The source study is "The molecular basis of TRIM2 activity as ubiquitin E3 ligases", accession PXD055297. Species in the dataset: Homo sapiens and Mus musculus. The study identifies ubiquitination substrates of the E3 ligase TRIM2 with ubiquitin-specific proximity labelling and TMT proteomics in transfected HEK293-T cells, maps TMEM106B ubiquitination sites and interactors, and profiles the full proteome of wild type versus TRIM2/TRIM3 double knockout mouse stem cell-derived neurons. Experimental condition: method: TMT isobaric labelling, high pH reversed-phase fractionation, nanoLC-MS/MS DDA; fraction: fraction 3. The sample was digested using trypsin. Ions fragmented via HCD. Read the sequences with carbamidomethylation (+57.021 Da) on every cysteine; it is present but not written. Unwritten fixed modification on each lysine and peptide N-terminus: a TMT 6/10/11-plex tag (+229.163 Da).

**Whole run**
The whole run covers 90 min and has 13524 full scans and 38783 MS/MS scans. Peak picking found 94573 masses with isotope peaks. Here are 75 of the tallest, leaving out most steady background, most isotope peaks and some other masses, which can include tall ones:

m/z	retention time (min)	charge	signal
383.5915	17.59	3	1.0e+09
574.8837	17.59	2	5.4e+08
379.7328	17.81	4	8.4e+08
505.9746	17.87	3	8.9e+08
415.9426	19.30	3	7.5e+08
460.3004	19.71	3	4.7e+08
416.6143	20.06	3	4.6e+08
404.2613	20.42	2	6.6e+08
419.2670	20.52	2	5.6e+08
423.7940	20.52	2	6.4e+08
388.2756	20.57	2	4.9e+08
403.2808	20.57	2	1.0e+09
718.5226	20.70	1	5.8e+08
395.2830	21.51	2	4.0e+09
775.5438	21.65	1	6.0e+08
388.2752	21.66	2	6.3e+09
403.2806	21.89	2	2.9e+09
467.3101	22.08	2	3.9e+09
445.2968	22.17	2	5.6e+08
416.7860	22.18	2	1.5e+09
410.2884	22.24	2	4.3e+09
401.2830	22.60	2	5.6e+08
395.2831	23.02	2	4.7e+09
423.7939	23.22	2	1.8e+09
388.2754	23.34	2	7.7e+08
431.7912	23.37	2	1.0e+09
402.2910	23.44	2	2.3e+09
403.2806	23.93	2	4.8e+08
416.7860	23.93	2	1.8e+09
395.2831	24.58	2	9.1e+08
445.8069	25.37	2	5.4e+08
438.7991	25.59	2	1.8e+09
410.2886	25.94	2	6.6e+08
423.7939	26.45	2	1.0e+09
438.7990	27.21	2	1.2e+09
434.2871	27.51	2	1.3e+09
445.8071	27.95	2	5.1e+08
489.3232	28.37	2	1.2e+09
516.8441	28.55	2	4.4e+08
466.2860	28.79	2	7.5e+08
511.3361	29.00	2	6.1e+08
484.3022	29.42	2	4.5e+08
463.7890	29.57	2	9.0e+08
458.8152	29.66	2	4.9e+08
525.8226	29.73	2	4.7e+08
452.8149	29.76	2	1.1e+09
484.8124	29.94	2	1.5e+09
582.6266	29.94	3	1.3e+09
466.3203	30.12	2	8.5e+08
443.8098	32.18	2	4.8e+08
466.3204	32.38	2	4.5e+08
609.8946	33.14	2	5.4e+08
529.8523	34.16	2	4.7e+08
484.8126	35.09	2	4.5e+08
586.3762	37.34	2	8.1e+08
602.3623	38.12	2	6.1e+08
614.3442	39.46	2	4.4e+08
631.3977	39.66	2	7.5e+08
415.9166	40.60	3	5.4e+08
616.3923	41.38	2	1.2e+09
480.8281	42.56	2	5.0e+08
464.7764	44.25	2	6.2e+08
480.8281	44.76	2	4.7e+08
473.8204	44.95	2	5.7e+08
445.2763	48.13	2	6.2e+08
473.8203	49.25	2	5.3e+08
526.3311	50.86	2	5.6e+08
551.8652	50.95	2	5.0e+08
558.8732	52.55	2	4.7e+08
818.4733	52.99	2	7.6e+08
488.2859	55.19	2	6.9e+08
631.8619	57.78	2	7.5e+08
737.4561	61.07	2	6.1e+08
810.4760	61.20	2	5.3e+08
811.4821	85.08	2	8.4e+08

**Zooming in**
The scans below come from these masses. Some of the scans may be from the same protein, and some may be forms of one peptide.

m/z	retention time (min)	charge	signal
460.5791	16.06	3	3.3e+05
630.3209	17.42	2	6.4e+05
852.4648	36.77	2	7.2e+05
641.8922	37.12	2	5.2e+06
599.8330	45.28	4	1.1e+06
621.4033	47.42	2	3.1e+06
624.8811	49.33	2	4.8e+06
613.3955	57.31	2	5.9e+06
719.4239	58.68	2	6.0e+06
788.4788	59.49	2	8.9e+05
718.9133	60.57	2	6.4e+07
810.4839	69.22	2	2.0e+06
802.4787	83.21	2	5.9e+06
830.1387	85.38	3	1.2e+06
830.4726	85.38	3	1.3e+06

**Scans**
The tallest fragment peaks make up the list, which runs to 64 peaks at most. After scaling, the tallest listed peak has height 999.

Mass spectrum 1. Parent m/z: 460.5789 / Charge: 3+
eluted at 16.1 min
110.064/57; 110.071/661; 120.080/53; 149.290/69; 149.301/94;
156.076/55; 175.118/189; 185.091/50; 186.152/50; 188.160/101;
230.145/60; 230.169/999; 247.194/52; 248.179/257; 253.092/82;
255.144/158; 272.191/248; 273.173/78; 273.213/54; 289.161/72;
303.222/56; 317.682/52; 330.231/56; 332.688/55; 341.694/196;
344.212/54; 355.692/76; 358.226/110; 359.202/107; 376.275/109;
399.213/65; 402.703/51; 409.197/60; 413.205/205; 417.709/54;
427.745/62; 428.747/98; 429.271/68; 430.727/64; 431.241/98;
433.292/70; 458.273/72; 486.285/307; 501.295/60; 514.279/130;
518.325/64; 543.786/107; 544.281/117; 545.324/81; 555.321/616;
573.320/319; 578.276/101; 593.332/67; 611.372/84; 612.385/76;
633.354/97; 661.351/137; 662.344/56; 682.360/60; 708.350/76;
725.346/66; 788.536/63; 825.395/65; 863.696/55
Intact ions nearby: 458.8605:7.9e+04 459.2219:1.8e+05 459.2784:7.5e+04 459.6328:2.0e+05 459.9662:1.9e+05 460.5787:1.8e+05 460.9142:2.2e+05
First choice: QQSHDPVSPR, probability 98%
Protein: WW domain-containing adapter protein with coiled-coil (Wac, Q924H7)
Peak annotations:
175.118	y1
359.202	y3
458.273	y4
555.321	y5
358.226	b1
486.285	b2
573.320	b3
355.692	b4(2+)
825.395	b5
413.205	b5(2+)
255.144	y2-NH3
330.231	a1
545.324	a3
110.071	immonium H
230.169	tag ion

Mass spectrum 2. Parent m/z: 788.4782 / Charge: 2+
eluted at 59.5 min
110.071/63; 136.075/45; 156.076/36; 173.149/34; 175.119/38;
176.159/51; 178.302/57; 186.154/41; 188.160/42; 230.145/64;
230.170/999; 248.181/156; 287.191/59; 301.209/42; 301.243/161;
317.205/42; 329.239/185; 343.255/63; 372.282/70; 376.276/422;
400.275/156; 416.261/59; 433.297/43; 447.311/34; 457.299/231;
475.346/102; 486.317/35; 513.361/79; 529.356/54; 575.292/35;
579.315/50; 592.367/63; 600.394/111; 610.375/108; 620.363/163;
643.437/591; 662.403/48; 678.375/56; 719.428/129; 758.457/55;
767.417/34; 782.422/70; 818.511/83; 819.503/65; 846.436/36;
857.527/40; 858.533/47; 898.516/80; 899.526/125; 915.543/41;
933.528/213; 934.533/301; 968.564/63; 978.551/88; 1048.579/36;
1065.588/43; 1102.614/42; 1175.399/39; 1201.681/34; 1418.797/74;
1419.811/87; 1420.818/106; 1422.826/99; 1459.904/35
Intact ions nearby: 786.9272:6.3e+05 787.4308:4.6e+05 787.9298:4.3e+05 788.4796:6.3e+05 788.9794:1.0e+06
First choice: VQYVVDPAVK, probability 99%
Protein: Anaphase-promoting complex subunit 1 (Anapc1, P53995)
Peak annotations:
376.276	y1
475.346	y2
643.437	y4
758.457	y5
857.527	y6
329.239	b1
457.299	b2
620.363	b3
719.428	b4
933.528	b6
529.356	y3-NH3
301.243	a1
592.367	a3
136.075	immonium Y
230.170	tag ion
Another precursor seems to contribute: GIISPVGDAYK (2+), giving b2 400.275, b3 513.361, b4 600.394, y3 610.375, y5 782.422, b8 968.564, y7 978.551, y8 1065.588

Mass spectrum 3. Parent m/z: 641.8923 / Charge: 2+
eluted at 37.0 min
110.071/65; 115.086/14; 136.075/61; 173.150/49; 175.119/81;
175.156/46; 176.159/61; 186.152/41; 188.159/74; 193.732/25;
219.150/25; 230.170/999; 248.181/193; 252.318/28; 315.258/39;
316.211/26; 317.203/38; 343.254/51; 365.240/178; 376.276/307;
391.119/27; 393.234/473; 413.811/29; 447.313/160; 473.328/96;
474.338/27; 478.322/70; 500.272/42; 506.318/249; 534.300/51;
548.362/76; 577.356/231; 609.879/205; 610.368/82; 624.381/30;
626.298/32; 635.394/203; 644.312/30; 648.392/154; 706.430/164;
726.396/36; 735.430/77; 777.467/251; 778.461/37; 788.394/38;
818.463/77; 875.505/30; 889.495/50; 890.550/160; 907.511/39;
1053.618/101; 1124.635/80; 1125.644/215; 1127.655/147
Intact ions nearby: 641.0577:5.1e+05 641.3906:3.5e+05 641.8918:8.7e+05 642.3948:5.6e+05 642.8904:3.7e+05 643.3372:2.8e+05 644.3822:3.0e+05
First choice: YIAASTAK, probability 99%
Protein: tRNA (guanine(27)-N(2))-dimethyltransferase (Trmt1l, A2RSY6)
Peak annotations:
376.276	y1
447.313	y2
548.362	y3
635.394	y4
706.430	y5
777.467	y6
890.550	y7
393.234	b1
506.318	b2
577.356	b3
648.392	b4
735.430	b5
907.511	b7
818.463	b6-H2O
889.495	b7-H2O
365.240	a1
478.322	a2
136.075	immonium Y
230.170	tag ion

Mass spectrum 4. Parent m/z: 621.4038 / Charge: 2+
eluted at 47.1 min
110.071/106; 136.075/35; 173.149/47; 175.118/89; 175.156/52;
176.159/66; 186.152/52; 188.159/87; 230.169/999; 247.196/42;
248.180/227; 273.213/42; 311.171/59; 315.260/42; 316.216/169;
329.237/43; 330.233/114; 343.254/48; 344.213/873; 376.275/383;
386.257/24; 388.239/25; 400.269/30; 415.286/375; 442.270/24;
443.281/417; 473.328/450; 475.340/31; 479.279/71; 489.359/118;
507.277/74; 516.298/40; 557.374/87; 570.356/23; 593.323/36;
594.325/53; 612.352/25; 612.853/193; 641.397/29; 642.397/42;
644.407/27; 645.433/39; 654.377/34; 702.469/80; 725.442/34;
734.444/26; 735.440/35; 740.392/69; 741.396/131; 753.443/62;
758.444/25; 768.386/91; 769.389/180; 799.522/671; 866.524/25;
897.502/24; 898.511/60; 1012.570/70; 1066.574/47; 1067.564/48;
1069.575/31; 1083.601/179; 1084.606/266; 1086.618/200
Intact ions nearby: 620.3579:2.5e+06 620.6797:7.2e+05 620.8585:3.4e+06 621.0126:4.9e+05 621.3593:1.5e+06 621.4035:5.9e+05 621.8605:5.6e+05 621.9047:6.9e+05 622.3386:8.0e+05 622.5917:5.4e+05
First choice: NVPGGVLK, probability 98%
Protein: Cullin-7 (Cul7, Q8VE73)
Peak annotations:
376.275	y1
489.359	y2
702.469	y5
799.522	y6
400.269	y6(2+)
344.213	b1
443.281	b2
654.377	b5
753.443	b6
866.524	b7
735.440	b6-H2O
316.216	a1
415.286	a2
311.171	int(VPGG)
230.169	tag ion

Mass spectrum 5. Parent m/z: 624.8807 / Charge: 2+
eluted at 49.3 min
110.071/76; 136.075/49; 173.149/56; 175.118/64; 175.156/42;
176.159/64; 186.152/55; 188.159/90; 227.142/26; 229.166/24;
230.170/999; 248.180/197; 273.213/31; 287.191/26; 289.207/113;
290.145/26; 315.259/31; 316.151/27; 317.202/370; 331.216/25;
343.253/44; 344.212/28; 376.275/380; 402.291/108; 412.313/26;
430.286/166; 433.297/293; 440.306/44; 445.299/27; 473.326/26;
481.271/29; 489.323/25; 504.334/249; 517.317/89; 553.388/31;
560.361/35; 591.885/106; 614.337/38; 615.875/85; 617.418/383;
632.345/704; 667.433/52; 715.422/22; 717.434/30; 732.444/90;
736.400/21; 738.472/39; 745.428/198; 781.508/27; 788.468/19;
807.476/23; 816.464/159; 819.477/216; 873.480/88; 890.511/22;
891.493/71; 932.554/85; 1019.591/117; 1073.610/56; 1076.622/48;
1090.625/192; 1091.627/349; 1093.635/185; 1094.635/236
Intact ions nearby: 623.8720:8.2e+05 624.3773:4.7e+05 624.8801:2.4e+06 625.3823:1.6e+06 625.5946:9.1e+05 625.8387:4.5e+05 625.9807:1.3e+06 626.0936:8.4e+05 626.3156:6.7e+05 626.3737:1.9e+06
First choice: SISDLAGK, probability 99%
Protein: MICOS complex subunit Mic60 (Immt, Q8CAQ8)
Peak annotations:
376.275	y1
433.297	y2
504.334	y3
617.418	y4
732.444	y5
819.477	y6
932.554	y7
317.202	b1
430.286	b2
517.317	b3
632.345	b4
745.428	b5
816.464	b6
873.480	b7
715.422	y5-NH3
614.337	b4-H2O
289.207	a1
402.291	a2
489.323	a3
717.434	a5
788.468	a6
615.875	precursor-H2O(2+)
316.151	int(ISD)
230.170	tag ion

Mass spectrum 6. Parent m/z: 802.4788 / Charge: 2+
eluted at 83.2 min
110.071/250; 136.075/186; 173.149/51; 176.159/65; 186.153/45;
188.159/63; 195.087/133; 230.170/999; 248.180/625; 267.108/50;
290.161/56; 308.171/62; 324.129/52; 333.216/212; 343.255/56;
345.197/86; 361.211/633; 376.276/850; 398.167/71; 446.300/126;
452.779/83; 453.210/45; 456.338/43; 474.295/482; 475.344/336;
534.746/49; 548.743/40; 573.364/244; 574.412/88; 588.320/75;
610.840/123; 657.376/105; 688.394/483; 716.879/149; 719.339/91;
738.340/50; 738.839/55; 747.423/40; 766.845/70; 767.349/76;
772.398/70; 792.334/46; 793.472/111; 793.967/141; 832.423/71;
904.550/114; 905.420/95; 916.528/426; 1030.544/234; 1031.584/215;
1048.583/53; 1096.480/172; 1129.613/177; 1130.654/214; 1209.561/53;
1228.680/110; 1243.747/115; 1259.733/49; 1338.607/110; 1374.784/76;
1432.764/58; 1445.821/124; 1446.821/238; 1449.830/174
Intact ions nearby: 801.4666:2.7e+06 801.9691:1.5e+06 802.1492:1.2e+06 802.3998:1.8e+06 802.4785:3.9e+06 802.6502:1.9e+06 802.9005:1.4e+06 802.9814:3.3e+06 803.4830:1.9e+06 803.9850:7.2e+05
First choice: MIVDLDNVVK, probability 99%
Protein: MICOS complex subunit Mic60 (Immt, Q8CAQ8)
Peak annotations:
376.276	y1
475.344	y2
574.412	y3
1130.654	y8
1243.747	y9
361.211	b1
474.295	b2
573.364	b3
688.394	b4
1030.544	b7
1129.613	b8
1228.680	b9
333.216	a1
446.300	a2
793.472	precursor-H2O(2+)
793.967	precursor-NH3(2+)
230.170	tag ion

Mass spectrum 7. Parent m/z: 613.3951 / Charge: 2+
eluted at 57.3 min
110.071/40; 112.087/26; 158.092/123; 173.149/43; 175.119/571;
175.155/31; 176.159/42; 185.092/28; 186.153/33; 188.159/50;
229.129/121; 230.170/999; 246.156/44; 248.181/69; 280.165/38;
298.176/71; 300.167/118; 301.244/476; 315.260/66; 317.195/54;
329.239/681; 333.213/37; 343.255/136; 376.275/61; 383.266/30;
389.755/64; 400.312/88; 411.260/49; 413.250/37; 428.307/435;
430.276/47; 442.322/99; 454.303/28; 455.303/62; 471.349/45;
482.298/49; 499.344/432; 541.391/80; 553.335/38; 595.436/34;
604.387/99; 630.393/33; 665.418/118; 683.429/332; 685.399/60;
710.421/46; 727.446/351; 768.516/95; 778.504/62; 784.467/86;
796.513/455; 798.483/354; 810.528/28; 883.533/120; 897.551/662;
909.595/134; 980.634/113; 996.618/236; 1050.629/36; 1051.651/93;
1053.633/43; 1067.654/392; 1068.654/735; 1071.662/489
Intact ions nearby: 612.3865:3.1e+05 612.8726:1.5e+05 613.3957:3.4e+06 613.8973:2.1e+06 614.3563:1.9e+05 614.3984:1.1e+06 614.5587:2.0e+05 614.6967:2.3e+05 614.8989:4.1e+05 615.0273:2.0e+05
First choice: VVAPSIIAAR, probability 99%
Protein: Nuclear envelope phosphatase-regulatory subunit 1 (Cnep1r1, Q3UJ81)
Peak annotations:
175.119	y1
246.156	y2
317.195	y3
430.276	y4
630.393	y6
727.446	y7
798.483	y8
897.551	y9
329.239	b1
428.307	b2
499.344	b3
683.429	b5
796.513	b6
909.595	b7
980.634	b8
158.092	y1-NH3
229.129	y2-NH3
300.167	y3-NH3
413.250	y4-NH3
710.421	y7-NH3
665.418	b5-H2O
778.504	b6-H2O
301.244	a1
400.312	a2
471.349	a3
768.516	a6
604.387	precursor-H2O(2+)
185.092	int(PS)
280.165	int(PSI-H2O)
298.176	int(PSI)
411.260	int(PSII)
482.298	int(PSIIA)
553.335	int(PSIIAA)
112.087	immonium R-NH3
230.170	tag ion

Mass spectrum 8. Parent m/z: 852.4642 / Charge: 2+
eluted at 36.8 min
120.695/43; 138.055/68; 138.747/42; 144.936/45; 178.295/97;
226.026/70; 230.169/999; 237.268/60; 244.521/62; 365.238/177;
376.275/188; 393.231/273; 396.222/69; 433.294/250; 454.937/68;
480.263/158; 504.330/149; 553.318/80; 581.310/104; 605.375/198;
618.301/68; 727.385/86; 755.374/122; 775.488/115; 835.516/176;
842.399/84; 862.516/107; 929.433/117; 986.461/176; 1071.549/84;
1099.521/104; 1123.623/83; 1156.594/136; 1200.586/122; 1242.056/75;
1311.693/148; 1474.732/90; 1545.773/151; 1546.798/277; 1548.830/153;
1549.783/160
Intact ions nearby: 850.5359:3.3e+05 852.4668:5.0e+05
First choice: YSTSSSSGLTAGK, probability 99%
Protein: MICOS complex subunit Mic60 (Immt, Q8CAQ8)
Peak annotations:
376.275	y1
433.294	y2
504.330	y3
605.375	y4
775.488	y6
862.516	y7
1123.623	y10
1311.693	y12
393.231	b1
480.263	b2
581.310	b3
755.374	b5
842.399	b6
929.433	b7
986.461	b8
1200.586	b10
365.238	a1
553.318	a3
230.169	tag ion

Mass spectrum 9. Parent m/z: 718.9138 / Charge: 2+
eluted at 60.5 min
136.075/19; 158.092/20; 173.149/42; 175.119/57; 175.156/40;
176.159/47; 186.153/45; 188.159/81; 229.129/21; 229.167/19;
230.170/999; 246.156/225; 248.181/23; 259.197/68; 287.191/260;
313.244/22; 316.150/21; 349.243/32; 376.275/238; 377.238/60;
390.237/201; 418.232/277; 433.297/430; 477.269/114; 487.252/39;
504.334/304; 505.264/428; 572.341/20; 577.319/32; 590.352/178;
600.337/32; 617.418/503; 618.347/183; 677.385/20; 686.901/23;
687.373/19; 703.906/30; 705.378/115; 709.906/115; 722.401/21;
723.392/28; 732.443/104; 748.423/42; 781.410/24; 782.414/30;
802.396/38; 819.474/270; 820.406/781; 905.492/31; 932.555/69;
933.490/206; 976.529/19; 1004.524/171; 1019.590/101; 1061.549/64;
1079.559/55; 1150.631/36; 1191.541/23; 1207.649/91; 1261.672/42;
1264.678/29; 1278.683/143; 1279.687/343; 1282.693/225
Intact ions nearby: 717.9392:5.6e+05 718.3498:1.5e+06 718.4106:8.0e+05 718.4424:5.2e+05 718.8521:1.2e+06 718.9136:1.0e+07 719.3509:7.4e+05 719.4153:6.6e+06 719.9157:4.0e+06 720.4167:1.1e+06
Against scan 5, the neutral mass is about 188.07 Da heavier. The peaks in common include scan 5's y1, y2, y3, y4, y5, y6 and y7. Shifted by that mass: scan 5's b1 to 505.264 (b3 here), b2 to 618.347 (b4 here), b3 to 705.378 (b5 here), b4 to 820.406 (b6 here), b5 to 933.490 (b7 here).
First choice: GMSISDLAGK, probability 99%
Protein: MICOS complex subunit Mic60 (Immt, Q8CAQ8)
Peak annotations:
376.275	y1
433.297	y2
504.334	y3
617.418	y4
732.443	y5
819.474	y6
932.555	y7
1019.590	y8
1150.631	y9
287.191	b1
418.232	b2
505.264	b3
618.347	b4
705.378	b5
820.406	b6
933.490	b7
1004.524	b8
1061.549	b9
487.252	b3-H2O
600.337	b4-H2O
687.373	b5-H2O
802.396	b6-H2O
259.197	a1
390.237	a2
477.269	a3
590.352	a4
677.385	a5
905.492	a7
976.529	a8
709.906	precursor-H2O(2+)
316.150	int(ISD)
230.170	tag ion

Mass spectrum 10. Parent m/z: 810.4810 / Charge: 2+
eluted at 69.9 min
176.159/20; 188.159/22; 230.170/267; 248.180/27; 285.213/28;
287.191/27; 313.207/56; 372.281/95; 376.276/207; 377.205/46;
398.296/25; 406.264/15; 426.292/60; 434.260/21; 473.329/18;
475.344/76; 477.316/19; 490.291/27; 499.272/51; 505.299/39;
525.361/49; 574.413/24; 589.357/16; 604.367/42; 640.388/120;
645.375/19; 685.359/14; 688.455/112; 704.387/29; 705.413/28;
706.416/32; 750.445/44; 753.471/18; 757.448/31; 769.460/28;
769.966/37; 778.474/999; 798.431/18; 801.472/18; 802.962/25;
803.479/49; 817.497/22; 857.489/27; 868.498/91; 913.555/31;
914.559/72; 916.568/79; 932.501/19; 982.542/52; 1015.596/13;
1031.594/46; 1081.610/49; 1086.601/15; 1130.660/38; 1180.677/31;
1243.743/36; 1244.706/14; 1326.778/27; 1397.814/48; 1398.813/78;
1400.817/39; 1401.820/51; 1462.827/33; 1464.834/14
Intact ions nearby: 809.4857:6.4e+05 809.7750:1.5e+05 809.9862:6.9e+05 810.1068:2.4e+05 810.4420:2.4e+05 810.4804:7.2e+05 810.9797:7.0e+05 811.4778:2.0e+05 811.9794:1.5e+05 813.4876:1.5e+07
Relative to scan 6, this peptide measures about 16.00 Da heavier. Recurring here: scan 6's y1, y2, y3, y8 and y9. Shifted by that mass: that scan's b1 to 377.205, b2 to 490.291, b3 to 589.357, b4 to 704.387.
First choice: M[Oxidation]IVDLDNVVK, probability 90%
Protein: MICOS complex subunit Mic60 (Immt, Q8CAQ8)
Peak annotations:
376.276	y1
475.344	y2
574.413	y3
688.455	y4
803.479	y5
916.568	y6
1031.594	y7
1130.660	y8
1243.743	y9
377.205	b1
490.291	b2
589.357	b3
704.387	b4
932.501	b6
426.292	b2-CH4SO
525.361	b3-CH4SO
640.388	b4-CH4SO
753.471	b5-CH4SO
868.498	b6-CH4SO
982.542	b7-CH4SO
1081.610	b8-CH4SO
1180.677	b9-CH4SO
778.474	precursor-CH4SO(2+)
801.472	precursor-H2O(2+)
230.170	tag ion

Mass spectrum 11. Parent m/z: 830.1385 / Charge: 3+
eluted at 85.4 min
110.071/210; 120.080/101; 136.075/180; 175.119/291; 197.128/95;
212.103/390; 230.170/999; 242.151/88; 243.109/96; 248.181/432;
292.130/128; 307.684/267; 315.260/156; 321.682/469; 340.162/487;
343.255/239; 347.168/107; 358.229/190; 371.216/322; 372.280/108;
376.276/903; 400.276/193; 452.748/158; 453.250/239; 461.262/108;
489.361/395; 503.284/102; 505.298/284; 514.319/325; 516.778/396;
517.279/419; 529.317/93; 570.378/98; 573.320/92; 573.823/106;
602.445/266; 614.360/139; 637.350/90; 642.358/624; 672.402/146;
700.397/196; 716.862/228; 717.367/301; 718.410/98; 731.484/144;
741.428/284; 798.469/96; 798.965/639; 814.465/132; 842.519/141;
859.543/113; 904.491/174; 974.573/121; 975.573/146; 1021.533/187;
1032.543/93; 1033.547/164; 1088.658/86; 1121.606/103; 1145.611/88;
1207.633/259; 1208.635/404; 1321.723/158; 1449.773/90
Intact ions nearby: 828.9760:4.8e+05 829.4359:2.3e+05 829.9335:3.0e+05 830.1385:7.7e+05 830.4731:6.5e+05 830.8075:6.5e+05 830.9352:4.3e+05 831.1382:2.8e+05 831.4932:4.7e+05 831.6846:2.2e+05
First choice: QFHVYQLQQLDQELLK, probability 99%
Protein: Cullin-7 (Cul7, Q8VE73)
Peak annotations:
376.276	y1
489.361	y2
602.445	y3
731.484	y4
859.543	y5
974.573	y6
358.229	b1
505.298	b2
642.358	b3
321.682	b3(2+)
741.428	b4
371.216	b4(2+)
904.491	b5
452.748	b5(2+)
1032.543	b6
516.778	b6(2+)
573.320	b7(2+)
637.350	b8(2+)
842.519	y5-NH3
614.360	a3
242.151	int(QL)
292.130	int(YQ)
110.071	immonium H
120.080	immonium F
136.075	immonium Y
230.170	tag ion
517.279	b6(2+) isotope
573.823	b7(2+) isotope
975.573	y6 isotope

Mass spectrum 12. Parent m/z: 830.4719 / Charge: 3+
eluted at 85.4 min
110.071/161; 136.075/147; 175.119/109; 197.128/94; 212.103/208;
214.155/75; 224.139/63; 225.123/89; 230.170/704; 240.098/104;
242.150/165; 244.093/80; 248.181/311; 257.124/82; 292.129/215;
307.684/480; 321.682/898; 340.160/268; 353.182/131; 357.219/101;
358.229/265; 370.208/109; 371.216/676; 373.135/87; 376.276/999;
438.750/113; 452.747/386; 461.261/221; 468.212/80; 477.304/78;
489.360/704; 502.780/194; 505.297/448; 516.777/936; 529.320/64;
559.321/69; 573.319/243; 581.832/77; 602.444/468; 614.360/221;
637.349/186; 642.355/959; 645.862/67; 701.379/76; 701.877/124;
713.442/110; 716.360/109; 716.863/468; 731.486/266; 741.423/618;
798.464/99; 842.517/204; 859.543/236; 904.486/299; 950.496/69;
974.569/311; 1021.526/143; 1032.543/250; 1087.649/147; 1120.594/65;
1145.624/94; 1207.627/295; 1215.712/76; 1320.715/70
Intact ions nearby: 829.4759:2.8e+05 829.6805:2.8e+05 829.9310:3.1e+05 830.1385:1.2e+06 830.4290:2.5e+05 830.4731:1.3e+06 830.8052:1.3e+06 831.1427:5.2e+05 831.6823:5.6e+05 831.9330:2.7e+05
First choice: QFHVYQLQQLDQELLK with an M+1 precursor, probability 99%
Protein: Cullin-7 (Cul7, Q8VE73)
Peak annotations:
376.276	y1
489.360	y2
602.444	y3
731.486	y4
859.543	y5
974.569	y6
1087.649	y7
1215.712	y8
358.229	b1
505.297	b2
642.355	b3
321.682	b3(2+)
741.423	b4
371.216	b4(2+)
904.486	b5
452.747	b5(2+)
1032.543	b6
516.777	b6(2+)
1145.624	b7
573.319	b7(2+)
637.349	b8(2+)
701.379	b9(2+)
842.517	y5-NH3
477.304	a2
614.360	a3
214.155	int(QL-CO)
242.150	int(QL)
244.093	int(DQ)
257.124	int(QQ)
292.129	int(YQ)
370.208	int(QLQ)
373.135	int(DQE)
110.071	immonium H
136.075	immonium Y
230.170	tag ion
701.877	b9(2+) isotope

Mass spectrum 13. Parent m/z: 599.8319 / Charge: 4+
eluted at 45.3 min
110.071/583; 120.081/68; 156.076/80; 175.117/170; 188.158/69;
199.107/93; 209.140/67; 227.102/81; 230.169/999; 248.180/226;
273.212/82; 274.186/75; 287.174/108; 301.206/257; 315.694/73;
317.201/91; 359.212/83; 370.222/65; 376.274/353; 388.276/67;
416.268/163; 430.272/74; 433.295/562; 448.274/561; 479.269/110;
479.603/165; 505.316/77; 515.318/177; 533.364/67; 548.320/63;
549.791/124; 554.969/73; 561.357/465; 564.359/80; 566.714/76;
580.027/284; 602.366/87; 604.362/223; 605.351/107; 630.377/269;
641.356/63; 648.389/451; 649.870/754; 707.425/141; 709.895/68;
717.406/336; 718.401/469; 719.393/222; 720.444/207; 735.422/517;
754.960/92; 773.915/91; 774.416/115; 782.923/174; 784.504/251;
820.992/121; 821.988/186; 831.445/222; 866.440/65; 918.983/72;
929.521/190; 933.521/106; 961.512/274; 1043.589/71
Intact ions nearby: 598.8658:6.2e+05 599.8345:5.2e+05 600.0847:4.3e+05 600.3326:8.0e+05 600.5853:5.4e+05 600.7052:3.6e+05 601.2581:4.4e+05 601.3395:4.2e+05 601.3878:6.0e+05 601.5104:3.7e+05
First choice: AFLSSPEHVNRPINGN[Deamidated]GK, probability 80%; alternatively AFLSSPEHVNRPIN[Deamidated]GNGK, probability 20%
The site of the modification is ambiguous.
Protein: Glutathione S-transferase P 1 (Gstp1, P19157) (or a close relative)
Peak annotations, taking the likeliest candidate:
376.274	y1
433.295	y2
548.320	y3
929.521	y7
649.870	y10(2+)
718.401	y11(2+)
479.269	y11(3+)
831.445	y13(2+)
301.206	b1
448.274	b2
561.357	b3
648.389	b4
735.422	b5
961.512	b7
549.791	b8(2+)
782.923	b12(2+)
416.268	y2-NH3
641.356	y10-NH3(2+)
630.377	b4-H2O
717.406	b5-H2O
773.915	b12-H2O(2+)
774.416	b12-NH3(2+)
273.212	a1
533.364	a3
707.425	a5
933.521	a7
199.107	int(PE-CO)
227.102	int(PE)
110.071	immonium H
120.081	immonium F
230.169	tag ion
479.603	y11(3+) isotope

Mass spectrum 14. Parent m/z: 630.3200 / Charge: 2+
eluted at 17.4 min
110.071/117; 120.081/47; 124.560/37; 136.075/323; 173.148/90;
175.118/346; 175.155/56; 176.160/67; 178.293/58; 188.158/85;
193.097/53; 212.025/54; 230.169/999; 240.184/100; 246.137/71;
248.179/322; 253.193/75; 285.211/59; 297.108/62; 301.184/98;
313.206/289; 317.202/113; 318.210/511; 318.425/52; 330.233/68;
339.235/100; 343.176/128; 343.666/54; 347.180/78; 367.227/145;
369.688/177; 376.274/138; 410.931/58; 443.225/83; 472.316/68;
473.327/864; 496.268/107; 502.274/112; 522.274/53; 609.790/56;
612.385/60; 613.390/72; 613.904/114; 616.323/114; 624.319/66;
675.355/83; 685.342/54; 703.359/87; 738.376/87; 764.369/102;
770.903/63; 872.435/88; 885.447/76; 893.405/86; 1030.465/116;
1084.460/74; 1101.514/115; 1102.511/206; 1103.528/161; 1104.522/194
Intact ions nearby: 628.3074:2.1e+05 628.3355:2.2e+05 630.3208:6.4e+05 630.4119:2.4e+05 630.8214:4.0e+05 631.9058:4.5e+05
First choice: HEQNFAER, probability 98%
Protein: Cullin-7 (Cul7, Q8VE73)
Peak annotations:
175.118	y1
522.274	y4
764.369	y6
893.405	y7
367.227	b1
496.268	b2
624.319	b3
738.376	b4
369.688	b4(2+)
885.447	b5
443.225	b5(2+)
339.235	a1
110.071	immonium H
120.081	immonium F
230.169	tag ion

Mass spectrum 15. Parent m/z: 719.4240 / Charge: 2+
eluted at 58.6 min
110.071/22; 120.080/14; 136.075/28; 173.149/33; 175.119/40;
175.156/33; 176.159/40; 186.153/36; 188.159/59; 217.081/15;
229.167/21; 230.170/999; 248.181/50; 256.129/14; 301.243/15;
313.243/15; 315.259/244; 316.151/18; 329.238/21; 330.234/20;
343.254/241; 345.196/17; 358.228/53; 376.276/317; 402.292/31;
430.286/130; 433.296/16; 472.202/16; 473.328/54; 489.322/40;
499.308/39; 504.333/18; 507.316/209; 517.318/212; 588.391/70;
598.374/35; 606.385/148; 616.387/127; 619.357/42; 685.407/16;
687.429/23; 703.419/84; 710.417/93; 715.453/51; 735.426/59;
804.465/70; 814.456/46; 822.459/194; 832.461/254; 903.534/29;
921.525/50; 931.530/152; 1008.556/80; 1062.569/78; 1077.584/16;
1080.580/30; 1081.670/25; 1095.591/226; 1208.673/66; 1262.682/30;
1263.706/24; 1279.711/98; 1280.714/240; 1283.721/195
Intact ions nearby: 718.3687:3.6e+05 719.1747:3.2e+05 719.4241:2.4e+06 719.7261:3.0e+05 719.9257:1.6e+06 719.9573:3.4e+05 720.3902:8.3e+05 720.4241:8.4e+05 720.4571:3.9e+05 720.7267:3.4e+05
First choice: ISSVSEVMK, probability 99%
Protein: MICOS complex subunit Mic60 (Immt, Q8CAQ8)
Peak annotations:
376.276	y1
507.316	y2
606.385	y3
735.426	y4
822.459	y5
921.525	y6
1008.556	y7
1095.591	y8
343.254	b1
430.286	b2
517.318	b3
616.387	b4
703.419	b5
832.461	b6
931.530	b7
1062.569	b8
1077.584	y8-H2O
499.308	b3-H2O
598.374	b4-H2O
685.407	b5-H2O
814.456	b6-H2O
315.259	a1
402.292	a2
489.322	a3
588.391	a4
804.465	a6
903.534	a7
710.417	precursor-H2O(2+)
217.081	int(SE)
316.151	int(VSE)
230.170	tag ion

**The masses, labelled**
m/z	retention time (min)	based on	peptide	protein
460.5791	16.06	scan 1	QQSHDPVSPR	Wac
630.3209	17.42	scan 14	HEQNFAER	Cul7
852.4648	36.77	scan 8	YSTSSSSGLTAGK	Immt
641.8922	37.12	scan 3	YIAASTAK	Trmt1l
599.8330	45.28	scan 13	AFLSSPEHVNRPINGN[Deamidated]GK (site uncertain)	Gstp1 (or a close relative)
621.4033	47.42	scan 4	NVPGGVLK	Cul7
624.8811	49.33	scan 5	SISDLAGK	Immt
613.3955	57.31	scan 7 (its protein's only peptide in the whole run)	VVAPSIIAAR	Cnep1r1 (rests on one peptide)
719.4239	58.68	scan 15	ISSVSEVMK	Immt
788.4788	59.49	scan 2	VQYVVDPAVK	Anapc1
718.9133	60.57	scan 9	GMSISDLAGK	Immt
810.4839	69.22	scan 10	M[Oxidation]IVDLDNVVK	Immt
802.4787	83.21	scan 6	MIVDLDNVVK	Immt
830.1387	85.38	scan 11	QFHVYQLQQLDQELLK	Cul7
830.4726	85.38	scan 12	QFHVYQLQQLDQELLK with an M+1 precursor	Cul7

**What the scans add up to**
- Scans 4, 11, 12 and 14: 3 peptides of Cullin-7 (Cul7, Q8VE73). These scans cover residues 999-1006, 1296-1311 and 1510-1517 of its 1689 residues.
- Scans 5, 6, 8, 9, 10 and 15: 5 peptides of MICOS complex subunit Mic60 (Immt, Q8CAQ8). These scans cover residues 33-45, 111-119, 333-342 and 385-394 of its 757 residues.